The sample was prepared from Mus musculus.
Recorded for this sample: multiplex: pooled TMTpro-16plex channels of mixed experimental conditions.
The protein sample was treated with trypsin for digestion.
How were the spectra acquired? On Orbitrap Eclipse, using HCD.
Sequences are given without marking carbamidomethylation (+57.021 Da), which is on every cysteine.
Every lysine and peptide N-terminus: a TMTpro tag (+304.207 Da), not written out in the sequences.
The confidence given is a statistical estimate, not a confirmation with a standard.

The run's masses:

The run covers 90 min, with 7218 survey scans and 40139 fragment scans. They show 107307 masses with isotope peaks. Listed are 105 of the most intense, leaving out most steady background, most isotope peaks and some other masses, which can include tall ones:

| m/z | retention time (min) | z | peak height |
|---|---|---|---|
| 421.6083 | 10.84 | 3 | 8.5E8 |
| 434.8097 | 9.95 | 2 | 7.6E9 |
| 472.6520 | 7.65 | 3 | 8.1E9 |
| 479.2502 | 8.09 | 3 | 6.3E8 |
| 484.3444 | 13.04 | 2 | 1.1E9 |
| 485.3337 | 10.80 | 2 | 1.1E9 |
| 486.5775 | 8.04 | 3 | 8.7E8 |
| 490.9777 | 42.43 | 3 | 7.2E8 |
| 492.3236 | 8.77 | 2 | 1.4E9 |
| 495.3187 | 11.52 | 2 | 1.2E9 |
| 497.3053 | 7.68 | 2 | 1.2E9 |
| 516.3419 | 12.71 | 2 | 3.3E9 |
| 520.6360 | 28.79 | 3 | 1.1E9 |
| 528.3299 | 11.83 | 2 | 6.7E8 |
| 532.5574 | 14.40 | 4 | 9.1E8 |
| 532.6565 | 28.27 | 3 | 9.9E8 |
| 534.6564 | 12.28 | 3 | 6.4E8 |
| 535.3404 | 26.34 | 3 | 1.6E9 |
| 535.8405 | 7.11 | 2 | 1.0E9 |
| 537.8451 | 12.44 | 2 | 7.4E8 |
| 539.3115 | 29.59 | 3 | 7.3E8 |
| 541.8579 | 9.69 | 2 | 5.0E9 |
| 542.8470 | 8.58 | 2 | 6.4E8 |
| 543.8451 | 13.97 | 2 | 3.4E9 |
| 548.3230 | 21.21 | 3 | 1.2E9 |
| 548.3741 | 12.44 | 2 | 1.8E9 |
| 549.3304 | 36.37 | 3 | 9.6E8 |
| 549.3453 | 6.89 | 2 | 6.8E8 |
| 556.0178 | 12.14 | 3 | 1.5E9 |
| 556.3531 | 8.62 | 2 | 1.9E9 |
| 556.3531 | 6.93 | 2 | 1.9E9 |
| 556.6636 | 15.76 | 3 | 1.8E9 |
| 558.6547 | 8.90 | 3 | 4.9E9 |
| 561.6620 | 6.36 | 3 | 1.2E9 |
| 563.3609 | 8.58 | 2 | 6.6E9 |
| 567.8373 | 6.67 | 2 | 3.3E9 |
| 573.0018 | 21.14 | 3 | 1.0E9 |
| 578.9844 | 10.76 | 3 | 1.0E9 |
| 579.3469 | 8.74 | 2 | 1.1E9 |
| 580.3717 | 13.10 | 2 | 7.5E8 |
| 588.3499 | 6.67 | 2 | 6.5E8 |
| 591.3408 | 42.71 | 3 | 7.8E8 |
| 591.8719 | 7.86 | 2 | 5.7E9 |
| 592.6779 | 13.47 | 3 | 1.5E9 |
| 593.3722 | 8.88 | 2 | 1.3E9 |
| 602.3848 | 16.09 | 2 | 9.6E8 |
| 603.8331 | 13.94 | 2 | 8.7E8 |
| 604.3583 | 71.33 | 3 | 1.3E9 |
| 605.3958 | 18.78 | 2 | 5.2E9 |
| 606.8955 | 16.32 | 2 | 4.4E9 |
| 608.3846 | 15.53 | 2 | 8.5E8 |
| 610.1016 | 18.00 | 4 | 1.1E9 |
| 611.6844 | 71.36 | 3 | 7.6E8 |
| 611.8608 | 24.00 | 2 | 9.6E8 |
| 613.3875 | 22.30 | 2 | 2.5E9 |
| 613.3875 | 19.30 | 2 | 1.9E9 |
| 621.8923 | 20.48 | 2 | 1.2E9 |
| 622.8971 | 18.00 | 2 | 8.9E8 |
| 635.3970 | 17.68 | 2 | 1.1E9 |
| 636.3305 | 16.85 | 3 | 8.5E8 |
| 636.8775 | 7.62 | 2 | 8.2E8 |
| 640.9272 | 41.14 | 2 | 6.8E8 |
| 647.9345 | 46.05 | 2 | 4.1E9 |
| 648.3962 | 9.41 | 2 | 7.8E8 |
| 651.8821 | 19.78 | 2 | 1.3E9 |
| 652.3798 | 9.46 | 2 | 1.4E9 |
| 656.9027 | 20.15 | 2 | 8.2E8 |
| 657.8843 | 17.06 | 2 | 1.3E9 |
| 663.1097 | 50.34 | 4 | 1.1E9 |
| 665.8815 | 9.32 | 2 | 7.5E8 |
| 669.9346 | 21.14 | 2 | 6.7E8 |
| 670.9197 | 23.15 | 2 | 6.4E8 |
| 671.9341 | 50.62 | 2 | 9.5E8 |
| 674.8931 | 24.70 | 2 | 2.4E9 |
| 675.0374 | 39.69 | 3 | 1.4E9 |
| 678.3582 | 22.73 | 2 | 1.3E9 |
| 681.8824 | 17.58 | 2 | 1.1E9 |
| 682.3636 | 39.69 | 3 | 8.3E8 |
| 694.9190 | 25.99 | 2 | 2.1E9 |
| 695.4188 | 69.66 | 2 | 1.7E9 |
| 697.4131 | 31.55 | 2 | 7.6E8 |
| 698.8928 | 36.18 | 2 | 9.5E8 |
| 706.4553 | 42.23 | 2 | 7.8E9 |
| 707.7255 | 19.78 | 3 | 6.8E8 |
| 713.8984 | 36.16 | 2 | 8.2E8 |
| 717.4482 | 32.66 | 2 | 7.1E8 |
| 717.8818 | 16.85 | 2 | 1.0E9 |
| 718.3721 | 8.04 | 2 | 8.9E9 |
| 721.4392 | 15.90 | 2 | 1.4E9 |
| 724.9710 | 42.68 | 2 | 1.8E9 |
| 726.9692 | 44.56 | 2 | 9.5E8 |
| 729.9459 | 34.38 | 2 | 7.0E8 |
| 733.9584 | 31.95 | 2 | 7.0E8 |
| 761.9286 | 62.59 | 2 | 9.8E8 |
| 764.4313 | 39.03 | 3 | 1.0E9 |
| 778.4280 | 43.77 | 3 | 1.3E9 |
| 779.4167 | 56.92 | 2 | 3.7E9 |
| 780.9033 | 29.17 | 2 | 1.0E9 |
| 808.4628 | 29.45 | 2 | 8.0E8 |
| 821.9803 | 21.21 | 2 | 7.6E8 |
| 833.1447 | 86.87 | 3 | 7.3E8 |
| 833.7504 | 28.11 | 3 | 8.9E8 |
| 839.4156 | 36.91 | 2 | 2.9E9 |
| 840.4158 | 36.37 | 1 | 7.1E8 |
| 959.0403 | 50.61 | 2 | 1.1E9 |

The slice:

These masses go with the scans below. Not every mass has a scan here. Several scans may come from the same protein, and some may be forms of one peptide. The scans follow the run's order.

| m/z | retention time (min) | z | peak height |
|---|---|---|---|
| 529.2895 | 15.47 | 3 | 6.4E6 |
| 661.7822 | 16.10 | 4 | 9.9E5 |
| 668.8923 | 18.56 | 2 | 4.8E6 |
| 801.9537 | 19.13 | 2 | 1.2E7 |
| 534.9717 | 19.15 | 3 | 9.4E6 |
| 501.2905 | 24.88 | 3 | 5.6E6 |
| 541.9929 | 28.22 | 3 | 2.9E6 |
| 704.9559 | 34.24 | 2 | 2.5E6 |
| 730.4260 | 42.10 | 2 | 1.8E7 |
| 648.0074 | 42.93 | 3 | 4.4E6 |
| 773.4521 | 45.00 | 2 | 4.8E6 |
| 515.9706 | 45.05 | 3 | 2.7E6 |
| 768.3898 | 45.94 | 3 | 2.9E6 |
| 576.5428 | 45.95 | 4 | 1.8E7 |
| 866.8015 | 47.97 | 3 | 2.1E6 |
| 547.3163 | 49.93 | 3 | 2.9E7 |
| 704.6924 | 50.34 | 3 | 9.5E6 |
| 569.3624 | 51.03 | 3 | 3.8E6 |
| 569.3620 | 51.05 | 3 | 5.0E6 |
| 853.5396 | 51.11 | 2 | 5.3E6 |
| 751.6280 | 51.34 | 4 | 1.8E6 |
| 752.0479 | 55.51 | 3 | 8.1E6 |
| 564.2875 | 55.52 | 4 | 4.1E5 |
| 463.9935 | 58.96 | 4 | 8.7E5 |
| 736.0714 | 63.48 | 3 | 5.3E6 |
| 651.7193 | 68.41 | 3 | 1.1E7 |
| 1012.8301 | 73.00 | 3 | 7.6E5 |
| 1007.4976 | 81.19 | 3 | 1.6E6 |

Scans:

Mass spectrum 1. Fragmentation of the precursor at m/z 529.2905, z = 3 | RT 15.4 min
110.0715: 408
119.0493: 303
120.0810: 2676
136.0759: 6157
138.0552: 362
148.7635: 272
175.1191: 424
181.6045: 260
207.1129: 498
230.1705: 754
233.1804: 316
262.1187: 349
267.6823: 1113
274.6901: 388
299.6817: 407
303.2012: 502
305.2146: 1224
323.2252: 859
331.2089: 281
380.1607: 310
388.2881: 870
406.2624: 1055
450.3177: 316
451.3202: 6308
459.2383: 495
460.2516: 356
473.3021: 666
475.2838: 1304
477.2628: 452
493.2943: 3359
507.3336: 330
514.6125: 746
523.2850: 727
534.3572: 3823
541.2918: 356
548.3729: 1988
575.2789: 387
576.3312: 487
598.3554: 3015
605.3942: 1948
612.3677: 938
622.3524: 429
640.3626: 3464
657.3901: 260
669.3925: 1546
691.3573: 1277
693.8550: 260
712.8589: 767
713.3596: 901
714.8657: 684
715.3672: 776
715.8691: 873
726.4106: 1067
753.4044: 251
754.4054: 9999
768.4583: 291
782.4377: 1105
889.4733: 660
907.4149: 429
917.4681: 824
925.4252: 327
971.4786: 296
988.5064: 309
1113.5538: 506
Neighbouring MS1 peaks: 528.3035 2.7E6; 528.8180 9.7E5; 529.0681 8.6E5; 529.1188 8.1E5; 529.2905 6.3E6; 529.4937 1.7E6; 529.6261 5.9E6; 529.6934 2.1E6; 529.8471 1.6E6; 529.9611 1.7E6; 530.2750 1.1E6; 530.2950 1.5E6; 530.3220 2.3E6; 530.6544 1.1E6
Fragment matches: 451.3202 y(1), 598.3554 y(2), 299.6817 y(2)^2, 669.3925 y(3), 406.2624 b(1), 493.2943 b(2), 640.3626 b(3), 754.4054 b(4), 917.4681 b(5), 988.5064 b(6), 534.3572 y(2)-CH4SO, 267.6823 y(2)-CH4SO^2, 605.3942 y(3)-CH4SO, 768.4583 y(4)-CH4SO, 475.2838 b(2)-H2O, 622.3524 b(3)-H2O, 971.4786 b(6)-NH3, 612.3677 a(3), 726.4106 a(4), 889.4733 a(5), 523.2850 parent-H2O^3, 262.1187 internal-FN, 120.0810 F immonium, 136.0759 Y immonium, 305.2146 cleaved tag
Leading candidate: TSFNYAM(ox)K
ID confidence: high

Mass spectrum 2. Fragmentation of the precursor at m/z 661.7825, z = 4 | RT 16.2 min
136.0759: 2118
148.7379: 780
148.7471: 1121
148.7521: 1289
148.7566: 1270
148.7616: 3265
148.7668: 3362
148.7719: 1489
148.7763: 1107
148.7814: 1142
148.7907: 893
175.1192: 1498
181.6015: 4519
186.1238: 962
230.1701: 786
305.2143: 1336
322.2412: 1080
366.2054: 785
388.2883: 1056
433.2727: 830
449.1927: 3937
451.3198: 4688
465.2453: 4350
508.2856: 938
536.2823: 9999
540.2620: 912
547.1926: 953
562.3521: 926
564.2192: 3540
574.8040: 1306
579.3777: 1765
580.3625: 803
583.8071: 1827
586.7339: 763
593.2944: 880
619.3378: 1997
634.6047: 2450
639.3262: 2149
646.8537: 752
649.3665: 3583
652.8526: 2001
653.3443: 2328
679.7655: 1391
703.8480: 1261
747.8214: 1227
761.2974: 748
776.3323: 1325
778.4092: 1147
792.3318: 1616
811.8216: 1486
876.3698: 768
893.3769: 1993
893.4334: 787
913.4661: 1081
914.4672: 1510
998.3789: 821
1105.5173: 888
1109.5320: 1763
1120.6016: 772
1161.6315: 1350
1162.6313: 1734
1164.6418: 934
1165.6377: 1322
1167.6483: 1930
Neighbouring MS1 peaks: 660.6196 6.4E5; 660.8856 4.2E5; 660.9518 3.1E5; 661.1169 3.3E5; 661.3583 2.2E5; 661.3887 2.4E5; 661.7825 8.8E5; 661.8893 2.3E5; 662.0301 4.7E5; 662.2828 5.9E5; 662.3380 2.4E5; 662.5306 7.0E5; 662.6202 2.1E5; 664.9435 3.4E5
Fragment matches: 175.1192 y(1), 449.1927 y(3), 564.2192 y(4), 792.3318 y(6), 893.3769 y(7), 679.7655 y(12)^2, 761.2974 y(13)^2, 811.8216 y(14)^2, 998.3789 y(17)^2, 465.2453 b(1), 536.2823 b(2), 649.3665 b(3), 778.4092 b(4), 893.4334 b(5), 547.1926 y(4)-NH3, 1105.5173 b(7)-H2O, 508.2856 a(2), 136.0759 Y immonium, 305.2143 cleaved tag
Leading candidate: CALEDETYADGAETEVDCNR with a sodium ion in place of a proton (+21.982 Da); the site is not settled
ID confidence: fairly high

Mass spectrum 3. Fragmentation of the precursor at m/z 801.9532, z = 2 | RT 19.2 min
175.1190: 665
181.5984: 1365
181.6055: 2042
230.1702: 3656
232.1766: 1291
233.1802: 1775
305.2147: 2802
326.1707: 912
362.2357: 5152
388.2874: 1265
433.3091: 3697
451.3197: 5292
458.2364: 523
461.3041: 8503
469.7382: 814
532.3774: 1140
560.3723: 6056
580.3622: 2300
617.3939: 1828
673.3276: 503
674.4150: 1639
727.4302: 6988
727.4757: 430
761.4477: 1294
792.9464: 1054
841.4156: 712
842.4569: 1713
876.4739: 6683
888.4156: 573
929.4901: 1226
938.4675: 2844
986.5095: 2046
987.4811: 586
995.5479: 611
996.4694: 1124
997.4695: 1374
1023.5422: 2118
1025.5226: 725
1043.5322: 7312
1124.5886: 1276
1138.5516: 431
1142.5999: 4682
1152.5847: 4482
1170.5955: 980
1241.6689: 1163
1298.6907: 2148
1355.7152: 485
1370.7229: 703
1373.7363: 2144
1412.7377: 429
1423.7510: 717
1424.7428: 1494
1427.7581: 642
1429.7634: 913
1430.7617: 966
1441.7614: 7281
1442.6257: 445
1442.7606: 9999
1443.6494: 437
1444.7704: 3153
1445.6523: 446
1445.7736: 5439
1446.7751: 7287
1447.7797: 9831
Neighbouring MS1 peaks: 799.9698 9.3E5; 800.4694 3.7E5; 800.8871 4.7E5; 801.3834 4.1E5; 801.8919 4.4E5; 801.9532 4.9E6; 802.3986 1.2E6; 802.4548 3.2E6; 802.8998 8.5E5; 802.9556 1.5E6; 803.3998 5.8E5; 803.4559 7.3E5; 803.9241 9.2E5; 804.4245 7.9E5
Fragment matches: 451.3197 y(1), 580.3622 y(2), 727.4302 y(3), 842.4569 y(4), 929.4901 y(5), 986.5095 y(6), 1043.5322 y(7), 1142.5999 y(8), 1241.6689 y(9), 362.2357 b(1), 461.3041 b(2), 560.3723 b(3), 617.3939 b(4), 674.4150 b(5), 761.4477 b(6), 876.4739 b(7), 1023.5422 b(8), 1152.5847 b(9), 1025.5226 y(7)-H2O, 1124.5886 y(8)-H2O, 433.3091 a(2), 532.3774 a(3), 995.5479 a(8), 792.9464 parent-H2O^2, 305.2147 cleaved tag
Leading candidate: GVVGGSDFEK
ID confidence: high

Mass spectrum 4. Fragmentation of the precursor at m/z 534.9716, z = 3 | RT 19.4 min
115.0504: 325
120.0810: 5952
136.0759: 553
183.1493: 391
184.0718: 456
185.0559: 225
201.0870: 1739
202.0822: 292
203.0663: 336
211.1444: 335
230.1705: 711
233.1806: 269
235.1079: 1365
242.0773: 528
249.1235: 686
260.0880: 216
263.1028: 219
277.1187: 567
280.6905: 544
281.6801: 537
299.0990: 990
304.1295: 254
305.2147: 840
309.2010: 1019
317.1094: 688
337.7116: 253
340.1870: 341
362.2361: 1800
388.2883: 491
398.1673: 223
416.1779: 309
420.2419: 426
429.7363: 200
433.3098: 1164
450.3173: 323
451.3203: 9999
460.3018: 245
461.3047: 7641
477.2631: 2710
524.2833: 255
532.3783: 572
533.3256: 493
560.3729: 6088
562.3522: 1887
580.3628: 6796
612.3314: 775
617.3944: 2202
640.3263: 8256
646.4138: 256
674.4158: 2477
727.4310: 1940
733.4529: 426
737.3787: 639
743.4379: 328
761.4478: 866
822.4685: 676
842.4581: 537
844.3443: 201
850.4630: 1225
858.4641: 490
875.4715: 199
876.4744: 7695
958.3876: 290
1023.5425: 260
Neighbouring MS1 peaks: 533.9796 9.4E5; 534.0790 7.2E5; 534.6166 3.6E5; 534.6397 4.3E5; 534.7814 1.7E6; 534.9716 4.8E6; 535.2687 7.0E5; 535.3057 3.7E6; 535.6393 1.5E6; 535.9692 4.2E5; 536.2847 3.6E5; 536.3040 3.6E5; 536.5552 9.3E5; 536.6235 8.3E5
The same neutral mass as scan 3, at another charge and at about the same time. The peaks in common include scan 3's b(5), b(6), b(7), b(8), y(1), y(2), y(3) and y(4).
Fragment matches: 451.3203 y(1), 580.3628 y(2), 727.4310 y(3), 842.4581 y(4), 362.2361 b(1), 461.3047 b(2), 560.3729 b(3), 617.3944 b(4), 674.4158 b(5), 761.4478 b(6), 876.4744 b(7), 1023.5425 b(8), 562.3522 y(2)-H2O, 281.6801 y(2)-H2O^2, 612.3314 y(9)-H2O^2, 743.4379 b(6)-H2O, 858.4641 b(7)-H2O, 433.3098 a(2), 532.3783 a(3), 733.4529 a(6), 115.0504 internal-GG, 184.0718 internal-GGS-H2O, 185.0559 internal-SD-H2O, 202.0822 internal-GGS, 203.0663 internal-SD, 235.1079 internal-DF-CO, 242.0773 internal-GSD-H2O, 249.1235 internal-FE-CO, 260.0880 internal-GSD, 263.1028 internal-DF, 277.1187 internal-FE, 317.1094 internal-GGSD, 120.0810 F immonium, 305.2147 cleaved tag
Leading candidate: GVVGGSDFEK
ID confidence: high

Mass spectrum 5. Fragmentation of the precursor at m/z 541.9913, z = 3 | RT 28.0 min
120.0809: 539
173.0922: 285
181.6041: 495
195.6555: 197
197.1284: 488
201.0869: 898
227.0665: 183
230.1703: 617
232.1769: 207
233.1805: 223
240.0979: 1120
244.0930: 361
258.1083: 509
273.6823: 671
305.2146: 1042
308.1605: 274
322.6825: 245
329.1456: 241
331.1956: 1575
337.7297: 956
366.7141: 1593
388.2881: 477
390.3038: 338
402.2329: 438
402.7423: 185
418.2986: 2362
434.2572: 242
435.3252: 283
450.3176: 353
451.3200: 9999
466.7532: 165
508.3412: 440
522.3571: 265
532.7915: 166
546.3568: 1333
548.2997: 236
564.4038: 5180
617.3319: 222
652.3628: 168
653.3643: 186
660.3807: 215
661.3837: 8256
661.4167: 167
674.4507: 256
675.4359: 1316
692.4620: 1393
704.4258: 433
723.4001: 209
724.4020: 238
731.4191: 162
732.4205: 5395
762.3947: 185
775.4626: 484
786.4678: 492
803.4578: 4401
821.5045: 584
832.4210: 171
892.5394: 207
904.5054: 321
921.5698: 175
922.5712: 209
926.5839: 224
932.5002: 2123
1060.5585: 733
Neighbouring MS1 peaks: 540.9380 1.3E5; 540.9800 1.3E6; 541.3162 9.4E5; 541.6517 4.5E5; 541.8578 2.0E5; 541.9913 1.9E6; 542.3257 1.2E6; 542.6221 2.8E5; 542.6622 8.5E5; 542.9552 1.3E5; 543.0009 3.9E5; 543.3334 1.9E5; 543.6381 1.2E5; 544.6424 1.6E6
Fragment matches: 451.3200 y(1), 564.4038 y(2), 692.4620 y(3), 821.5045 y(4), 892.5394 y(5), 418.2986 b(1), 546.3568 b(2), 661.3837 b(3), 732.4205 b(4), 803.4578 b(5), 932.5002 b(6), 1060.5585 b(7), 674.4507 y(3)-H2O, 675.4359 y(3)-NH3, 402.7423 y(4)-NH3^2, 390.3038 a(1), 704.4258 a(4), 775.4626 a(5), 904.5054 a(6), 173.0922 internal-AE-CO, 201.0869 internal-AE, 240.0979 internal-EQ-H2O, 244.0930 internal-QD, 258.1083 internal-EQ, 329.1456 internal-AEQ, 305.2146 cleaved tag
Leading candidate: LQDAAEQLK
ID confidence: high

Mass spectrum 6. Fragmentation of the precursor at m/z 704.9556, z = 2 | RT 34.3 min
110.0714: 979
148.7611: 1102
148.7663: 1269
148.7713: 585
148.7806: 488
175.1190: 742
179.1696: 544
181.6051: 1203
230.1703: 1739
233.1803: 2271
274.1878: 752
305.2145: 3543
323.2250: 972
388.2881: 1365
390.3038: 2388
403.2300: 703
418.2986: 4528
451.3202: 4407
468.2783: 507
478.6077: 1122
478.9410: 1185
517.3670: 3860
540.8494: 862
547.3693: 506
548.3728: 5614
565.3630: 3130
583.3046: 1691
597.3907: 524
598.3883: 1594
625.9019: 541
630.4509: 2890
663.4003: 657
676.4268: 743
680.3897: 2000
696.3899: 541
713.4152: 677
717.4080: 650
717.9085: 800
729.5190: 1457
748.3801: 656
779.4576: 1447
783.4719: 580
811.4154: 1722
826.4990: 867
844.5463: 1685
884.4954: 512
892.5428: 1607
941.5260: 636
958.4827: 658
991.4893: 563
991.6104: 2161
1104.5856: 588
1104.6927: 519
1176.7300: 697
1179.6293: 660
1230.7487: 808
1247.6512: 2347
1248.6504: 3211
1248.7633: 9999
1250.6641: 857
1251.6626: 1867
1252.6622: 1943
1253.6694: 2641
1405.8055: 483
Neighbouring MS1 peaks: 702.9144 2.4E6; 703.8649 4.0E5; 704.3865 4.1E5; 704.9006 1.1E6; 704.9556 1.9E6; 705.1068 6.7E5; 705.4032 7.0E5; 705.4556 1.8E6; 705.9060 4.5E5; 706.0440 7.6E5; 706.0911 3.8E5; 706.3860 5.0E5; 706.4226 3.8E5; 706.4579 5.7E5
Fragment matches: 451.3202 y(1), 565.3630 y(2), 680.3897 y(3), 779.4576 y(4), 892.5428 y(5), 991.6104 y(6), 418.2986 b(1), 517.3670 b(2), 630.4509 b(3), 729.5190 b(4), 844.5463 b(5), 390.3038 a(1), 305.2145 cleaved tag
Leading candidate: IVLVDNK
ID confidence: low
Alternative assignments: IVLDVNK, very low
These differ by one swap of neighbours.

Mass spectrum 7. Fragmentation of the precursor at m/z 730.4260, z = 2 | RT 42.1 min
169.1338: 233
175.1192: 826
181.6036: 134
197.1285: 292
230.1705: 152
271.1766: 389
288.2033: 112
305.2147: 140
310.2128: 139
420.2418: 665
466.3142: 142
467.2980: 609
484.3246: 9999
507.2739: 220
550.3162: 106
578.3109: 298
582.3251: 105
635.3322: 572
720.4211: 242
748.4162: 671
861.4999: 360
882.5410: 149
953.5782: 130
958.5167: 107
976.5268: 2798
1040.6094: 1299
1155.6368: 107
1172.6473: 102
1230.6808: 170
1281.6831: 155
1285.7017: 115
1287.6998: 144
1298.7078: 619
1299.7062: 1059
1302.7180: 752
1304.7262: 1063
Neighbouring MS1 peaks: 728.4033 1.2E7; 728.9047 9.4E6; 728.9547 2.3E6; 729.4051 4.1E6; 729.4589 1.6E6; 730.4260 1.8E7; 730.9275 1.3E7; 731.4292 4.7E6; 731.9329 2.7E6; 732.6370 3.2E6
Fragment matches: 175.1192 y(1), 288.2033 y(2), 484.3246 y(4), 882.5410 y(8), 953.5782 y(9), 1040.6094 y(10), 420.2418 b(1), 507.2739 b(2), 578.3109 b(3), 635.3322 b(4), 748.4162 b(5), 861.4999 b(6), 976.5268 b(7), 1172.6473 b(9), 271.1766 y(2)-NH3, 466.3142 y(4)-H2O, 467.2980 y(4)-NH3, 582.3251 y(5)-NH3, 958.5167 b(7)-H2O, 550.3162 a(3), 720.4211 a(5), 169.1338 internal-PV-CO, 197.1285 internal-PV, 310.2128 internal-PVL, 305.2147 cleaved tag
Leading candidate: DSAGLLDPVLR
ID confidence: high

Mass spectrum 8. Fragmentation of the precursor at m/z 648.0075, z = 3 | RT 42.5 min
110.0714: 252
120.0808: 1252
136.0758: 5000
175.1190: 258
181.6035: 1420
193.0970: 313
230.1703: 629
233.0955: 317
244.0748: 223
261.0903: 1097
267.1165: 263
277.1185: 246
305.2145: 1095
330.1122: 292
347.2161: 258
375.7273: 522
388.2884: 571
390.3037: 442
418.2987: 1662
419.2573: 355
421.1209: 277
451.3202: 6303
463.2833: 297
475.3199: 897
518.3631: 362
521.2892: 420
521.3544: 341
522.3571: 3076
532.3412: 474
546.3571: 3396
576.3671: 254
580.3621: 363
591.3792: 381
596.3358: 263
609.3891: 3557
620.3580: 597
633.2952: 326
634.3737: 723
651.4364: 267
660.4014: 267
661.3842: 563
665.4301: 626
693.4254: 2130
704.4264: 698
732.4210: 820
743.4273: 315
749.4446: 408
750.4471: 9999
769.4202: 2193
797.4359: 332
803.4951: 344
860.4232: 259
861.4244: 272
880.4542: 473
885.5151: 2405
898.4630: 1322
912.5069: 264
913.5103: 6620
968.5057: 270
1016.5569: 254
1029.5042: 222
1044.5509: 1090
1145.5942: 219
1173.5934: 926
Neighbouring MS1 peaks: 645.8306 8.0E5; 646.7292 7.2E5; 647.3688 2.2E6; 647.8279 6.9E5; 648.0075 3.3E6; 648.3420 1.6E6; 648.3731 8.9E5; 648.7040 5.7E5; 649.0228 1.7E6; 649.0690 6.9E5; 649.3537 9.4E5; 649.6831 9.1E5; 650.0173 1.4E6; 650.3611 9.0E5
Fragment matches: 451.3202 y(1), 522.3571 y(2), 609.3891 y(3), 769.4202 y(4), 898.4630 y(5), 1029.5042 y(6), 418.2987 b(1), 475.3199 b(2), 546.3571 b(3), 693.4254 b(4), 750.4471 b(5), 913.5103 b(6), 1044.5509 b(7), 1173.5934 b(8), 591.3792 y(3)-H2O, 880.4542 y(5)-H2O, 390.3037 a(1), 518.3631 a(3), 665.4301 a(4), 885.5151 a(6), 1016.5569 a(7), 1145.5942 a(8), 233.0955 internal-ME-CO, 261.0903 internal-ME, 421.1209 internal-MEC, 120.0808 F immonium, 136.0758 Y immonium, 305.2145 cleaved tag
Leading candidate: IGAFGYMECSAK
ID confidence: high

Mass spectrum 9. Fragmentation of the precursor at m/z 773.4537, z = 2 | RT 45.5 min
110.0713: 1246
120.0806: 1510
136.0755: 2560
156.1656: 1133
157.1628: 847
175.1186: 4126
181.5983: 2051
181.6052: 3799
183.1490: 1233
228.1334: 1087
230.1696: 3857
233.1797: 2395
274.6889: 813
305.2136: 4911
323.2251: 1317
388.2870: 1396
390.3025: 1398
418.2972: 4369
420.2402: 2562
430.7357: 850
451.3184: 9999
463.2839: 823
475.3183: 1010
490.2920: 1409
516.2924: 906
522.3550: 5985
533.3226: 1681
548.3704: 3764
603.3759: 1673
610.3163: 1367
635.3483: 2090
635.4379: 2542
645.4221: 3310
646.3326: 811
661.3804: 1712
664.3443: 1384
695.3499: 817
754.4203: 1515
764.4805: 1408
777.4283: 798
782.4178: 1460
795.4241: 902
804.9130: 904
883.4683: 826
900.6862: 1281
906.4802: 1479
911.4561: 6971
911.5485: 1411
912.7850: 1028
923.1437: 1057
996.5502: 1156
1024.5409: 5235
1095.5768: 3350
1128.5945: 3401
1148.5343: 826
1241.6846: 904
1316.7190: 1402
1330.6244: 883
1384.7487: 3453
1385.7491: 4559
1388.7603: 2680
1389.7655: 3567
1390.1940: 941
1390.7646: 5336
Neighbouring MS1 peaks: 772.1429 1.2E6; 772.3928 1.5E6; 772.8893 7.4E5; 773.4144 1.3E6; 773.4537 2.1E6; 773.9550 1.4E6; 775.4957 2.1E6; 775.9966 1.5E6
Fragment matches: 451.3184 y(1), 522.3550 y(2), 635.4379 y(3), 764.4805 y(4), 911.5485 y(5), 1128.5945 y(7), 418.2972 b(1), 475.3183 b(2), 635.3483 b(3), 782.4178 b(4), 911.4561 b(5), 1024.5409 b(6), 1095.5768 b(7), 390.3025 a(1), 754.4203 a(4), 883.4683 a(5), 996.5502 a(6), 120.0806 F immonium, 305.2136 cleaved tag
Leading candidate: LGCFEIAK
ID confidence: high

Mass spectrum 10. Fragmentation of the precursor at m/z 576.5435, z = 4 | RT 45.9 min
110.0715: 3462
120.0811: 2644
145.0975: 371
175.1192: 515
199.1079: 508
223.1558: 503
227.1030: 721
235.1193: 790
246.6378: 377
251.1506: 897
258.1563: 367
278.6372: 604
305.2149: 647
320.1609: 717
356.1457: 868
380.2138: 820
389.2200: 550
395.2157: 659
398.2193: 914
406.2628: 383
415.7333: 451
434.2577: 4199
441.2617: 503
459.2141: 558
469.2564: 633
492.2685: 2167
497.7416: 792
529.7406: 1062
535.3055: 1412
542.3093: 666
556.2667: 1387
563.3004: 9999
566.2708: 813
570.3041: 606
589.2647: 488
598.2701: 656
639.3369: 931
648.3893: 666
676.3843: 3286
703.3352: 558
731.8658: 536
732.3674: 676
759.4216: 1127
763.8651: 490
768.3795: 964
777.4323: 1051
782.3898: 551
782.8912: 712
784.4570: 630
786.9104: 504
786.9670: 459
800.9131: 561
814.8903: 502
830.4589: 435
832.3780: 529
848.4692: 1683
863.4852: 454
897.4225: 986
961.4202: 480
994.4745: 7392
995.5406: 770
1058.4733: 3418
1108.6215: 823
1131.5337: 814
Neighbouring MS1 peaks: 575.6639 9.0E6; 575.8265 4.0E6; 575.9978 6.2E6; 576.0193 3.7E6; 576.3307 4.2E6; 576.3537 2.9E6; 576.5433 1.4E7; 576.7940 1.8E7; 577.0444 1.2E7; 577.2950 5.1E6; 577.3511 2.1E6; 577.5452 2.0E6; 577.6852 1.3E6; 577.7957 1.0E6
Fragment matches: 175.1192 y(1), 459.2141 y(3), 556.2667 y(4), 278.6372 y(4)^2, 703.3352 y(5), 235.1193 y(5)^3, 832.3780 y(6), 961.4202 y(7), 1058.4733 y(8), 529.7406 y(8)^2, 598.2701 y(9)^2, 763.8651 y(12)^2, 434.2577 b(1), 563.3004 b(2), 676.3843 b(3), 777.4323 b(4), 848.4692 b(5), 995.5406 b(6), 1108.6215 b(7), 800.9131 b(11)^2, 258.1563 y(2)-CH4SO, 395.2157 y(3)-CH4SO, 492.2685 y(4)-CH4SO, 246.6378 y(4)-CH4SO^2, 639.3369 y(5)-CH4SO, 768.3795 y(6)-CH4SO, 897.4225 y(7)-CH4SO, 994.4745 y(8)-CH4SO, 497.7416 y(8)-CH4SO^2, 1131.5337 y(9)-CH4SO, 566.2708 y(9)-CH4SO^2, 589.2647 y(9)-H2O^2, 731.8658 y(12)-CH4SO^2, 759.4216 b(4)-H2O, 830.4589 b(5)-H2O, 406.2628 a(1), 535.3055 a(2), 648.3893 a(3), 199.1079 internal-PE-CO, 223.1558 internal-LH-CO, 227.1030 internal-PE, 251.1506 internal-LH, 320.1609 internal-TAF, 356.1457 internal-PEE, 398.2193 internal-FLH, 469.2564 internal-AFLH, 110.0715 H immonium, 120.0811 F immonium, 305.2149 cleaved tag, 732.3674 y(12)-CH4SO^2 iso1
Leading candidate: EELTAFLHPEEFPHM(ox)R
ID confidence: high

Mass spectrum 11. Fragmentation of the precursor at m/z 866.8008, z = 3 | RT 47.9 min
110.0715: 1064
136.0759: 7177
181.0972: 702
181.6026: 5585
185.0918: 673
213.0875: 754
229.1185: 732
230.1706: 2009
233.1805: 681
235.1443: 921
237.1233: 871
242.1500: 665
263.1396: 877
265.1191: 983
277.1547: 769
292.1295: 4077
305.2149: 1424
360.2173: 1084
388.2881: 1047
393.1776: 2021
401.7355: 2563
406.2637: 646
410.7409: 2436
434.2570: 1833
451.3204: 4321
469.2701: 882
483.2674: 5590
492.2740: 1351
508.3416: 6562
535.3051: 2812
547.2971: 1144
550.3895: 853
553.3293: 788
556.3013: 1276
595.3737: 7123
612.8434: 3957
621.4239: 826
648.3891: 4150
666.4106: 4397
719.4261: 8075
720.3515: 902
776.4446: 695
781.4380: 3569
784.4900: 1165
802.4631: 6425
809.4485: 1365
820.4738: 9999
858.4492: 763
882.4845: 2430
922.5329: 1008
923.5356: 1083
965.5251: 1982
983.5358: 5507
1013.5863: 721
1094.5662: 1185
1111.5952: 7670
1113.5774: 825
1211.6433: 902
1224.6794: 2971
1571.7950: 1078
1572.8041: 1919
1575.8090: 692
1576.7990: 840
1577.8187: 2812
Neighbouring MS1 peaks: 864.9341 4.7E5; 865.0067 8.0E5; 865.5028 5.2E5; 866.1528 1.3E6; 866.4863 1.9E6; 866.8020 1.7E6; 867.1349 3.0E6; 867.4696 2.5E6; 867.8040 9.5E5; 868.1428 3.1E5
Fragment matches: 451.3204 y(1), 508.3416 y(2), 595.3737 y(3), 666.4106 y(4), 781.4380 y(5), 882.4845 y(6), 492.2740 y(7)^2, 1211.6433 y(9), 434.2570 b(1), 535.3051 b(2), 648.3891 b(3), 719.4261 b(4), 820.4738 b(5), 983.5358 b(6), 1111.5952 b(7), 1224.6794 b(8), 483.2674 y(7)-H2O^2, 802.4631 b(5)-H2O, 965.5251 b(6)-H2O, 1094.5662 b(7)-NH3, 406.2637 a(1), 229.1185 internal-VE, 235.1443 internal-YV-CO, 237.1233 internal-TY-CO, 242.1500 internal-QL, 263.1396 internal-YV, 265.1191 internal-TY, 277.1547 internal-LY, 292.1295 internal-YQ, 393.1776 internal-TYQ, 136.0759 Y immonium, 305.2149 cleaved tag
Leading candidate: ETIATYQLYVETTDASGK
ID confidence: high
Likely co-fragmented peptide: FTAQGLPDLNHSQVYAVK (3+), giving 550.3895 y(2), 553.3293 b(2), 621.4239 y(3), 784.4900 y(4), 809.4485 b(5), 922.5329 b(6)

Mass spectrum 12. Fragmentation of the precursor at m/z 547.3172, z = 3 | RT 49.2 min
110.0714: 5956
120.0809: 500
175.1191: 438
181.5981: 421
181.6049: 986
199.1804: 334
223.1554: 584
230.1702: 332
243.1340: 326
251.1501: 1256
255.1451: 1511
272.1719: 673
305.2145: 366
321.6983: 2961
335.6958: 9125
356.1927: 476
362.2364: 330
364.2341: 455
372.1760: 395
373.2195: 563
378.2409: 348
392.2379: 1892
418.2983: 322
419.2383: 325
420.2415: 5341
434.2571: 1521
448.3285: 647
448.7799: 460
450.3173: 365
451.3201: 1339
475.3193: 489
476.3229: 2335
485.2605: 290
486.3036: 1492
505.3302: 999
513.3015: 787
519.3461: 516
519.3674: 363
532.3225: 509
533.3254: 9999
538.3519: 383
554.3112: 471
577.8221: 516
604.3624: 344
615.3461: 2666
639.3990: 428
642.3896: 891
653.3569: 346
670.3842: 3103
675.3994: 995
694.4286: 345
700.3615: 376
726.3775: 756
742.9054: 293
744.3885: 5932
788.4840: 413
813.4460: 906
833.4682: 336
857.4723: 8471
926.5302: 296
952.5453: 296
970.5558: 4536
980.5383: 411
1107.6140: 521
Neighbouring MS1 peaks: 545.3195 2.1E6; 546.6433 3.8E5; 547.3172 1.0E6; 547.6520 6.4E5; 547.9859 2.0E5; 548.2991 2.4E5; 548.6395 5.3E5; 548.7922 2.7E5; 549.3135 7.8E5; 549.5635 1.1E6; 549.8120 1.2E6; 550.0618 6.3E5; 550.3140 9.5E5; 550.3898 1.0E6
Fragment matches: 175.1191 y(1), 272.1719 y(2), 373.2195 y(3), 486.3036 y(4), 615.3461 y(5), 744.3885 y(6), 857.4723 y(7), 970.5558 y(8), 1107.6140 y(9), 554.3112 y(9)^2, 420.2415 b(1), 533.3254 b(2), 670.3842 b(3), 335.6958 b(3)^2, 392.2379 b(4)^2, 448.7799 b(5)^2, 513.3015 b(6)^2, 577.8221 b(7)^2, 255.1451 y(2)-NH3, 356.1927 y(3)-NH3, 726.3775 y(6)-H2O, 952.5453 y(8)-H2O, 505.3302 a(2), 642.3896 a(3), 223.1554 internal-LH-CO, 243.1340 internal-LE, 251.1501 internal-LH, 364.2341 internal-LHL, 372.1760 internal-LEE, 485.2605 internal-LLEE, 110.0714 H immonium, 305.2145 cleaved tag
Leading candidate: DLHLLEEITPR
ID confidence: high

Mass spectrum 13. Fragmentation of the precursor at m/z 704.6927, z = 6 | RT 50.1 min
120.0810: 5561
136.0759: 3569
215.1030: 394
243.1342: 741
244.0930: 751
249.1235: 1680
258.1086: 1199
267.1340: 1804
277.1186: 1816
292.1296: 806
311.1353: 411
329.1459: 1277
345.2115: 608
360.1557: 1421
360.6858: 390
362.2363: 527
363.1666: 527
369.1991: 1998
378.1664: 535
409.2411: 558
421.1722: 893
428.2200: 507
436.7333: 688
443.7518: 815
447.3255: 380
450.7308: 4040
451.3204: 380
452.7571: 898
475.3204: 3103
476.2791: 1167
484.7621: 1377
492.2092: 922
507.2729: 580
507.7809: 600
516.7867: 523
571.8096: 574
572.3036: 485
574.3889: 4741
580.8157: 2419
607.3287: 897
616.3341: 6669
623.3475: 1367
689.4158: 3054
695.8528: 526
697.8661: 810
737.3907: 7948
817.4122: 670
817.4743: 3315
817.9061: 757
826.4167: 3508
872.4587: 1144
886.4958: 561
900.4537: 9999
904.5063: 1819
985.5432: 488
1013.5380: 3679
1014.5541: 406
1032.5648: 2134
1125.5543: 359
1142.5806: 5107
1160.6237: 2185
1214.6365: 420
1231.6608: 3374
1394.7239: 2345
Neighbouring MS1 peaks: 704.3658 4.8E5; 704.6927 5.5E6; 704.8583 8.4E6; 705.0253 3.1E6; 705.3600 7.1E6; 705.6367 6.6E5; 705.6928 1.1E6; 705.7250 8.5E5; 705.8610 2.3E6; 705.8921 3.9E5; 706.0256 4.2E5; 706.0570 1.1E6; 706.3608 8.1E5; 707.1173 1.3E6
Fragment matches: -
Leading candidate: not identified

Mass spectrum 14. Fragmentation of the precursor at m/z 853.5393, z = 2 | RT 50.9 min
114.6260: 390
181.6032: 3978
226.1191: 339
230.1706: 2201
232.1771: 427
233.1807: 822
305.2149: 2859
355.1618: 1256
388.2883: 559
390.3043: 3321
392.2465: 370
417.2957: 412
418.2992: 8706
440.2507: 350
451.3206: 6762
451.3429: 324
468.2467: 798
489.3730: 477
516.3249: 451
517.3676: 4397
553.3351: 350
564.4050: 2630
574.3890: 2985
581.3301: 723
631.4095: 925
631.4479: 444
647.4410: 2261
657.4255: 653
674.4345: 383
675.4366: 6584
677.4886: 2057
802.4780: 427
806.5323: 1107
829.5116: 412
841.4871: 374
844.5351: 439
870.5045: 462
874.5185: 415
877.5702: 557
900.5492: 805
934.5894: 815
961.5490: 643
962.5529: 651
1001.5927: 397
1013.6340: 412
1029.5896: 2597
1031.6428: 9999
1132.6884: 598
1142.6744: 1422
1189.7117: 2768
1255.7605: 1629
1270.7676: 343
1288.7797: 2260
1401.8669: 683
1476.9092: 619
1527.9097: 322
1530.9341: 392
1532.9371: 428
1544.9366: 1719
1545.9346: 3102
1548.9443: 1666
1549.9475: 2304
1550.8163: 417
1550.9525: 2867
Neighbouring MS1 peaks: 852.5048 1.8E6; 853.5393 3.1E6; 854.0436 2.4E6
Fragment matches: 451.3206 y(1), 564.4050 y(2), 677.4886 y(3), 806.5323 y(4), 877.5702 y(5), 934.5894 y(6), 1031.6428 y(7), 516.3249 y(7)^2, 1132.6884 y(8), 1189.7117 y(9), 1288.7797 y(10), 418.2992 b(1), 517.3676 b(2), 574.3890 b(3), 675.4366 b(4), 829.5116 b(6), 900.5492 b(7), 1029.5896 b(8), 1142.6744 b(9), 1255.7605 b(10), 1013.6340 y(7)-H2O, 1270.7676 y(10)-H2O, 657.4255 b(4)-H2O, 390.3043 a(1), 489.3730 a(2), 647.4410 a(4), 1001.5927 a(8), 844.5351 parent-H2O^2, 226.1191 internal-PGA, 355.1618 internal-PGAE, 468.2467 internal-PGAEL, 581.3301 internal-PGAELL, 305.2149 cleaved tag
Leading candidate: LVGTPGAELLK
ID confidence: high

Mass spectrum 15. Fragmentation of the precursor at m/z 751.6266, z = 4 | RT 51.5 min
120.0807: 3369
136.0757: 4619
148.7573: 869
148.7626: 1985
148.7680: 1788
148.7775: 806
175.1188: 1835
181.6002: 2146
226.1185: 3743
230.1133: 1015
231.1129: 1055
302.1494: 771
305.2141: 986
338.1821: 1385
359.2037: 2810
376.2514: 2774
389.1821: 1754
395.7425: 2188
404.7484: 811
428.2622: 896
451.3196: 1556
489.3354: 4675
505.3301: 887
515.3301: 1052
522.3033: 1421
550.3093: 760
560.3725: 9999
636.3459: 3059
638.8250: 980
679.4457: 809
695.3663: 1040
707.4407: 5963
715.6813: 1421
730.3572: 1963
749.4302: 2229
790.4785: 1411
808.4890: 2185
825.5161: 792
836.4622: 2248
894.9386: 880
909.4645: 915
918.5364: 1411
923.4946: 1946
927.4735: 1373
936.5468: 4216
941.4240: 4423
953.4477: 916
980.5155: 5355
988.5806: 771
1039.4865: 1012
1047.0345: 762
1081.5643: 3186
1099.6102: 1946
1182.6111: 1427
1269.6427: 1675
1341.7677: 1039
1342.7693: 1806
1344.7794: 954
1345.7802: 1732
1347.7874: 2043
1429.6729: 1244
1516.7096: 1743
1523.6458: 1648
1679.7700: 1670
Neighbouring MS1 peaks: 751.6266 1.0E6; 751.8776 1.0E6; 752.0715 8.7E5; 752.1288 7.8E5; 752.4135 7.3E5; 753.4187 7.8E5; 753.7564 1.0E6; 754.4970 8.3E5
Fragment matches: 175.1188 y(1), 338.1821 y(2), 522.3033 y(4), 636.3459 y(5), 749.4302 y(6), 836.4622 y(7), 923.4946 y(8), 980.5155 y(9), 1081.5643 y(10), 1182.6111 y(11), 1269.6427 y(12), 1429.6729 y(13), 1516.7096 y(14), 1679.7700 y(15), 376.2514 b(1), 489.3354 b(2), 560.3725 b(3), 707.4407 b(4), 808.4890 b(5), 936.5468 b(6), 1099.6102 b(7), 790.4785 b(5)-H2O, 918.5364 b(6)-H2O, 679.4457 a(4), 226.1185 internal-PQ, 230.1133 internal-TQ, 389.1821 internal-QYP, 120.0807 F immonium, 136.0757 Y immonium, 305.2141 cleaved tag
Leading candidate: AIAFTQYPQYSCSTTGSSLNAIYR
ID confidence: high

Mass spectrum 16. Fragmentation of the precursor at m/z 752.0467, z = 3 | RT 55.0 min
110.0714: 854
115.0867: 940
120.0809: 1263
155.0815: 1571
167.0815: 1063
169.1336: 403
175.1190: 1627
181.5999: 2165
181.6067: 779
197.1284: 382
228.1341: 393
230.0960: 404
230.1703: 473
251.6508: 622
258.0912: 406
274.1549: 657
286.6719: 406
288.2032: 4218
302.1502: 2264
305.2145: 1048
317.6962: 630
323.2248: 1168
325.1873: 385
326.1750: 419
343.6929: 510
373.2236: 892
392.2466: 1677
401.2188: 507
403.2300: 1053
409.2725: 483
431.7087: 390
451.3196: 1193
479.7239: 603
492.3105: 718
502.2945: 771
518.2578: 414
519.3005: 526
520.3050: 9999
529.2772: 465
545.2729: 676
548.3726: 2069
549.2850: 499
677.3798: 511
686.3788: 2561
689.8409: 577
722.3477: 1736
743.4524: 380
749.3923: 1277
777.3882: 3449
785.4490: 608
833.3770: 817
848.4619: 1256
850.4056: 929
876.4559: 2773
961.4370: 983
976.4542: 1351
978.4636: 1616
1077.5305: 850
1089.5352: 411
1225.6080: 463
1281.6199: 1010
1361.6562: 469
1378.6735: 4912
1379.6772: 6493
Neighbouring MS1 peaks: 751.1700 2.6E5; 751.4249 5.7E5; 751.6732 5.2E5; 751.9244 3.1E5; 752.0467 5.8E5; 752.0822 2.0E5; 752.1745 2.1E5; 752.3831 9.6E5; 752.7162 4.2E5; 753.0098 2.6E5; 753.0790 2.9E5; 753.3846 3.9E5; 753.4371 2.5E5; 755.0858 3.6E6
Fragment matches: 175.1190 y(1), 288.2032 y(2), 403.2300 y(3), 518.2578 y(4), 722.3477 y(6), 850.4056 y(7), 978.4636 y(8), 1077.5305 y(9), 1281.6199 y(11), 1378.6735 y(12), 689.8409 y(12)^2, 392.2466 b(1), 520.3050 b(2), 777.3882 b(4), 876.4559 b(5), 833.3770 y(7)-NH3, 961.4370 y(8)-NH3, 1361.6562 y(12)-NH3, 502.2945 b(2)-H2O, 492.3105 a(2), 749.3923 a(4), 848.4619 a(5), 155.0815 internal-PG, 169.1336 internal-VP-CO, 197.1284 internal-VP, 228.1341 internal-VQ, 230.0960 internal-PC-CO, 258.0912 internal-PC, 302.1502 internal-PGF, 401.2188 internal-VPGF, 529.2772 internal-PGFVQ, 120.0809 F immonium, 305.2145 cleaved tag, 1379.6772 y(12) iso1
Leading candidate: SQPCVPGFVQQGFDDLR
ID confidence: high

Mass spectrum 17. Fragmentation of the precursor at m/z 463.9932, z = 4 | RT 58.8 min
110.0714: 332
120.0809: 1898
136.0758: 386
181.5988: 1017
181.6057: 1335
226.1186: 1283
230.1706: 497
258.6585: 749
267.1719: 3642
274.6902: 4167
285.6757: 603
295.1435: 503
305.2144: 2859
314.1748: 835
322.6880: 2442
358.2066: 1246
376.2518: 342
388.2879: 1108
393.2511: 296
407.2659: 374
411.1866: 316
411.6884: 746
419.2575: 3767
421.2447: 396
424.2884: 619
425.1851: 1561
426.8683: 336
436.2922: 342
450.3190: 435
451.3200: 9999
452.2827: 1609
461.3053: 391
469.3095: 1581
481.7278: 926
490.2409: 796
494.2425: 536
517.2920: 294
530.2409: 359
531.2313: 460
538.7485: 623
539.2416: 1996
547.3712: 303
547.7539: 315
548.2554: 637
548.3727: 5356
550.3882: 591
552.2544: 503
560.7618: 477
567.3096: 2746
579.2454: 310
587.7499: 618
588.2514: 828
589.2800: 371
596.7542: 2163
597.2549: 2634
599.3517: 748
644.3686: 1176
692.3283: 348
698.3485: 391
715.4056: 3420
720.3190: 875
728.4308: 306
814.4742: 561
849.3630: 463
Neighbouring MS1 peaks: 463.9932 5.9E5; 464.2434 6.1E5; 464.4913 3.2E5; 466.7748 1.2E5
Fragment matches: -
Leading candidate: unidentified

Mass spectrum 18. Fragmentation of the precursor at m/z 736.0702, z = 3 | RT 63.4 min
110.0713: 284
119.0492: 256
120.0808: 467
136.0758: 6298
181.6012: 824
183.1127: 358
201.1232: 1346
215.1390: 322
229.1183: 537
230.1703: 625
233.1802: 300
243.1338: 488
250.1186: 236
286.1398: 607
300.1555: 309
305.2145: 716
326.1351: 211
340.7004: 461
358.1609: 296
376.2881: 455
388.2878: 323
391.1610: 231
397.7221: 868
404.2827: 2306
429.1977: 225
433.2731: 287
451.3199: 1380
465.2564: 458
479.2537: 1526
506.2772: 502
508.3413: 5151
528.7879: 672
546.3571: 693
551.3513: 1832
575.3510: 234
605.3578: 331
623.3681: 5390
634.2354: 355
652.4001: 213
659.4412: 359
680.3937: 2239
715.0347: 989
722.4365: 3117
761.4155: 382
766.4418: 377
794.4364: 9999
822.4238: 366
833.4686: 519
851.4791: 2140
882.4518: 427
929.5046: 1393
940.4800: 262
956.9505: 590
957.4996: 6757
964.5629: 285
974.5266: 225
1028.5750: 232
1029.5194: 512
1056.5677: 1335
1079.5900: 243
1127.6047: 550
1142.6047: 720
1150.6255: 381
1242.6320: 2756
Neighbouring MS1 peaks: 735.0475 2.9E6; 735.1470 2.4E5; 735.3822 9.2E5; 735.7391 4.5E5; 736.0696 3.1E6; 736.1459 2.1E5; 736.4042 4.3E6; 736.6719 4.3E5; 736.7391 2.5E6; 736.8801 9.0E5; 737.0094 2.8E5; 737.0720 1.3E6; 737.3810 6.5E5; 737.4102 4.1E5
Fragment matches: 451.3199 y(1), 508.3413 y(2), 623.3681 y(3), 722.4365 y(4), 851.4791 y(5), 964.5629 y(6), 1079.5900 y(7), 1150.6255 y(8), 404.2827 b(1), 551.3513 b(2), 680.3937 b(3), 794.4364 b(4), 957.4996 b(5), 1056.5677 b(6), 1127.6047 b(7), 1242.6320 b(8), 605.3578 y(3)-H2O, 833.4686 y(5)-H2O, 940.4800 b(5)-NH3, 376.2881 a(1), 652.4001 a(3), 766.4418 a(4), 929.5046 a(5), 1028.5750 a(6), 201.1232 internal-DI-CO, 215.1390 internal-IE-CO, 229.1183 internal-DI, 243.1338 internal-IE, 286.1398 internal-VAD, 300.1555 internal-ADI, 358.1609 internal-DIE, 391.1610 internal-FEN, 429.1977 internal-ADIE, 120.0808 F immonium, 136.0758 Y immonium, 305.2145 cleaved tag
Leading candidate: VFENYVADIEVDGK
ID confidence: high

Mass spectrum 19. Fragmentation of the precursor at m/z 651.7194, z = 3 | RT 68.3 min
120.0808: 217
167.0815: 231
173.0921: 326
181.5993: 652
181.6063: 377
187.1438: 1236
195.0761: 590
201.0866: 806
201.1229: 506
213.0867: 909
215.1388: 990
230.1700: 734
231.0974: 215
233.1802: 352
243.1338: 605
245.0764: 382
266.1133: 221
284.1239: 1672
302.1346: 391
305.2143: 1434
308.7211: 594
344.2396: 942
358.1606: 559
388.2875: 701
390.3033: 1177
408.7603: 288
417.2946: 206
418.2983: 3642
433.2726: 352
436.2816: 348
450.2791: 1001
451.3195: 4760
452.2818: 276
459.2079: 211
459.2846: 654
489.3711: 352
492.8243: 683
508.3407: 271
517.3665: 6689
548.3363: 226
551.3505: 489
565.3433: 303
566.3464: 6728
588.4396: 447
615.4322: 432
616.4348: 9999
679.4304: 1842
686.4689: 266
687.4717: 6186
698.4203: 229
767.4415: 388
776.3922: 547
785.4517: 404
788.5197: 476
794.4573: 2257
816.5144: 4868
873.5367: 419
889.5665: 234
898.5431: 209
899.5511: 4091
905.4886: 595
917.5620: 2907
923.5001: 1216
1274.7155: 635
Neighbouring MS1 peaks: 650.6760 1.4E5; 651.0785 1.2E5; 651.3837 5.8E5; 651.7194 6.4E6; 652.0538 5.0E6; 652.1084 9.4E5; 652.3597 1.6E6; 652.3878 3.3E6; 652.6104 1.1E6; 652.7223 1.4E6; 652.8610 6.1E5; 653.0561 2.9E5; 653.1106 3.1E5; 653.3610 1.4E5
Fragment matches: 451.3195 y(1), 566.3464 y(2), 679.4304 y(3), 794.4573 y(4), 923.5001 y(5), 418.2983 b(1), 517.3665 b(2), 616.4348 b(3), 687.4717 b(4), 816.5144 b(5), 917.5620 b(6), 1274.7155 b(9), 548.3363 y(2)-H2O, 905.4886 y(5)-H2O, 899.5511 b(6)-H2O, 390.3033 a(1), 489.3711 a(2), 588.4396 a(3), 788.5197 a(5), 889.5665 a(6), 173.0921 internal-AE-CO, 187.1438 internal-TL-CO, 201.0866 internal-AE, 213.0867 internal-ET-H2O, 215.1388 internal-TL, 231.0974 internal-ET, 243.1338 internal-LE, 245.0764 internal-ED, 284.1239 internal-AET-H2O, 302.1346 internal-AET, 358.1606 internal-LED, 459.2079 internal-TLED, 305.2143 cleaved tag
Leading candidate: IVVAETLEDLDK
ID confidence: high

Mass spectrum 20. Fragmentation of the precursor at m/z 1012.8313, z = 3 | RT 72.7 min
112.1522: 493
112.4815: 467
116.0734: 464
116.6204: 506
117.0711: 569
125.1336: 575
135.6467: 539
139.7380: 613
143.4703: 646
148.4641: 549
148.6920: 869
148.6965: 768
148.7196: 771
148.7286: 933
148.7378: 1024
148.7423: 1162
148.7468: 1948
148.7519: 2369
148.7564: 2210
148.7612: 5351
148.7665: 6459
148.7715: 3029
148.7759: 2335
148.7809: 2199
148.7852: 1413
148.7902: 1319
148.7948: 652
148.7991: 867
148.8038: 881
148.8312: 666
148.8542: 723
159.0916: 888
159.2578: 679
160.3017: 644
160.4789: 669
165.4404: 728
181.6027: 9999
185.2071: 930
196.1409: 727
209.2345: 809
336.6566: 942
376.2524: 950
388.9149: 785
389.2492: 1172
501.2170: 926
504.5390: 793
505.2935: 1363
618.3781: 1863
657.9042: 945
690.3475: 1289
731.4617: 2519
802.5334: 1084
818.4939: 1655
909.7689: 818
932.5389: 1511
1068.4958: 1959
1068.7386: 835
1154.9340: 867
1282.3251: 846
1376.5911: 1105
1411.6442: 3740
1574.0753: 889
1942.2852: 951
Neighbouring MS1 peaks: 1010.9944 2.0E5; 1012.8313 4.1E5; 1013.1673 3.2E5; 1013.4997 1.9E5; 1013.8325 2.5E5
Fragment matches: 389.2492 y(3), 690.3475 y(6), 1068.4958 y(9), 1411.6442 y(13), 376.2524 b(1), 505.2935 b(2), 618.3781 b(3), 731.4617 b(4), 818.4939 b(5), 932.5389 b(6), 159.0916 W immonium
Leading candidate: AEILSNWNM(ox)FVGSQATNYGEDLTR
ID confidence: fairly high

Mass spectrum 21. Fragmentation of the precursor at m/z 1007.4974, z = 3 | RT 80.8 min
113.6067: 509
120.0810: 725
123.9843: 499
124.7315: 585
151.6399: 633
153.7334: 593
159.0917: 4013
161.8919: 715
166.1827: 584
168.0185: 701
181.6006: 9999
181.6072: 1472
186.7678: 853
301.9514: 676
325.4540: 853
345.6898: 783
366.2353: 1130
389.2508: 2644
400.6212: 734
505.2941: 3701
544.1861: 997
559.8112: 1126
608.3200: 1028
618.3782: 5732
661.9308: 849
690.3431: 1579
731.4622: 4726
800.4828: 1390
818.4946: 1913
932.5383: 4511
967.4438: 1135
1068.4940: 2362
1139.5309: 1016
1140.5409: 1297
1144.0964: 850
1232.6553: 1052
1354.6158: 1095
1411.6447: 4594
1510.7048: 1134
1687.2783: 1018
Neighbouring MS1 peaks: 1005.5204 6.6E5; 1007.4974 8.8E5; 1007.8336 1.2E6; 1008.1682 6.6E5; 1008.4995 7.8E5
Against scan 20, this peptide measures about 16.00 Da lighter. Shared peaks include scan 20's b(3), b(4), b(5), b(6), y(3), y(6), y(9) and y(13).
Fragment matches: 389.2508 y(3), 690.3431 y(6), 967.4438 y(8), 1068.4940 y(9), 1139.5309 y(10), 1354.6158 y(12), 1411.6447 y(13), 1510.7048 y(14), 505.2941 b(2), 618.3782 b(3), 731.4622 b(4), 818.4946 b(5), 932.5383 b(6), 1232.6553 b(8), 800.4828 b(5)-H2O, 120.0810 F immonium, 159.0917 W immonium, 1140.5409 y(10) iso1
Leading candidate: AEILSNWNMFVGSQATNYGEDLTR
ID confidence: high

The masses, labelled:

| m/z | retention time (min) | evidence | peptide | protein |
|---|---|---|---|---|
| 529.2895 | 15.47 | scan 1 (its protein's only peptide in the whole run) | TSFNYAM(ox)K | Nqo1 (rests on one peptide) |
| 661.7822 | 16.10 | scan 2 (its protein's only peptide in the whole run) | CALEDETYADGAETEVDCNR plus a sodium ion in place of a proton (+21.982 Da), site not determined | Fstl1 (rests on one peptide) |
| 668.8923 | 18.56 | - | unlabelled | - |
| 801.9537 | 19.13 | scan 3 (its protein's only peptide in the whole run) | GVVGGSDFEK | Pmm2 (rests on one peptide) |
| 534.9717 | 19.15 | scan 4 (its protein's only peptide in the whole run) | GVVGGSDFEK | Pmm2 (rests on one peptide) |
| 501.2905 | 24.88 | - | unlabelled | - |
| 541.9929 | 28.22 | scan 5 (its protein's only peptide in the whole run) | LQDAAEQLK | Fnbp4 (rests on one peptide) |
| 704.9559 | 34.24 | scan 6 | IVLVDNK (only a guess) | - |
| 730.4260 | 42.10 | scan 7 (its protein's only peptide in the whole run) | DSAGLLDPVLR | Mrpl4 (rests on one peptide) |
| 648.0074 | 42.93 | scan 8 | IGAFGYMECSAK | Rhoa |
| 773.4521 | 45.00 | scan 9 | LGCFEIAK | Oga |
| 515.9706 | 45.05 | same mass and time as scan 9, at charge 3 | LGCFEIAK | Oga |
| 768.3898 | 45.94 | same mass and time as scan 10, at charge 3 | EELTAFLHPEEFPHM(ox)R | Rcn3 |
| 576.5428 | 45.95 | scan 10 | EELTAFLHPEEFPHM(ox)R | Rcn3 |
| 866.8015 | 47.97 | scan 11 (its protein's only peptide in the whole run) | ETIATYQLYVETTDASGK | Cdh13 (rests on one peptide) |
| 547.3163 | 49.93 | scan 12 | DLHLLEEITPR | Utrn |
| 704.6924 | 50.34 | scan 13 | unlabelled | - |
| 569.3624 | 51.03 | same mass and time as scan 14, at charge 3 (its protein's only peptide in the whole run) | LVGTPGAELLK | Mapk14 (rests on one peptide) |
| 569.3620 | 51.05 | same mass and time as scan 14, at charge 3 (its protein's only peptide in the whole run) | LVGTPGAELLK | Mapk14 (rests on one peptide) |
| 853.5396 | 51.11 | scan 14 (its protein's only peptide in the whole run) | LVGTPGAELLK | Mapk14 (rests on one peptide) |
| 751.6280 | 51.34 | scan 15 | AIAFTQYPQYSCSTTGSSLNAIYR | Fech |
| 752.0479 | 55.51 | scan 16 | SQPCVPGFVQQGFDDLR | Utrn |
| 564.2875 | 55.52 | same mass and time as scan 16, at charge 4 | SQPCVPGFVQQGFDDLR | Utrn |
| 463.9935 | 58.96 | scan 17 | unlabelled | - |
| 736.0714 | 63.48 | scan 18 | VFENYVADIEVDGK | Rhoa (or a close relative) |
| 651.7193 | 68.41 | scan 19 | IVVAETLEDLDK | Rcn3 |
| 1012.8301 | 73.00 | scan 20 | AEILSNWNM(ox)FVGSQATNYGEDLTR | Rcn3 |
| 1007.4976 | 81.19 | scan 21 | AEILSNWNMFVGSQATNYGEDLTR | Rcn3 |

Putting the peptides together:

- Scans 8 and 18: 2 peptides of Transforming protein RhoA (Rhoa, Q9QUI0). These scans cover residues 38-51 and 151-162 of its 193 residues. 1 of the peptides could also come from a close relative.
- Scans 10, 19, 20 and 21: 3 peptides of Reticulocalbin-3 (Rcn3, Q8BH97). These scans cover residues 186-201, 203-214 and 300-323 of its 328 residues.
- Scans 12 and 16: 2 peptides of Utrophin (Utrn, E9Q6R7). These scans cover residues 867-883 and 1007-1017 of its 3430 residues.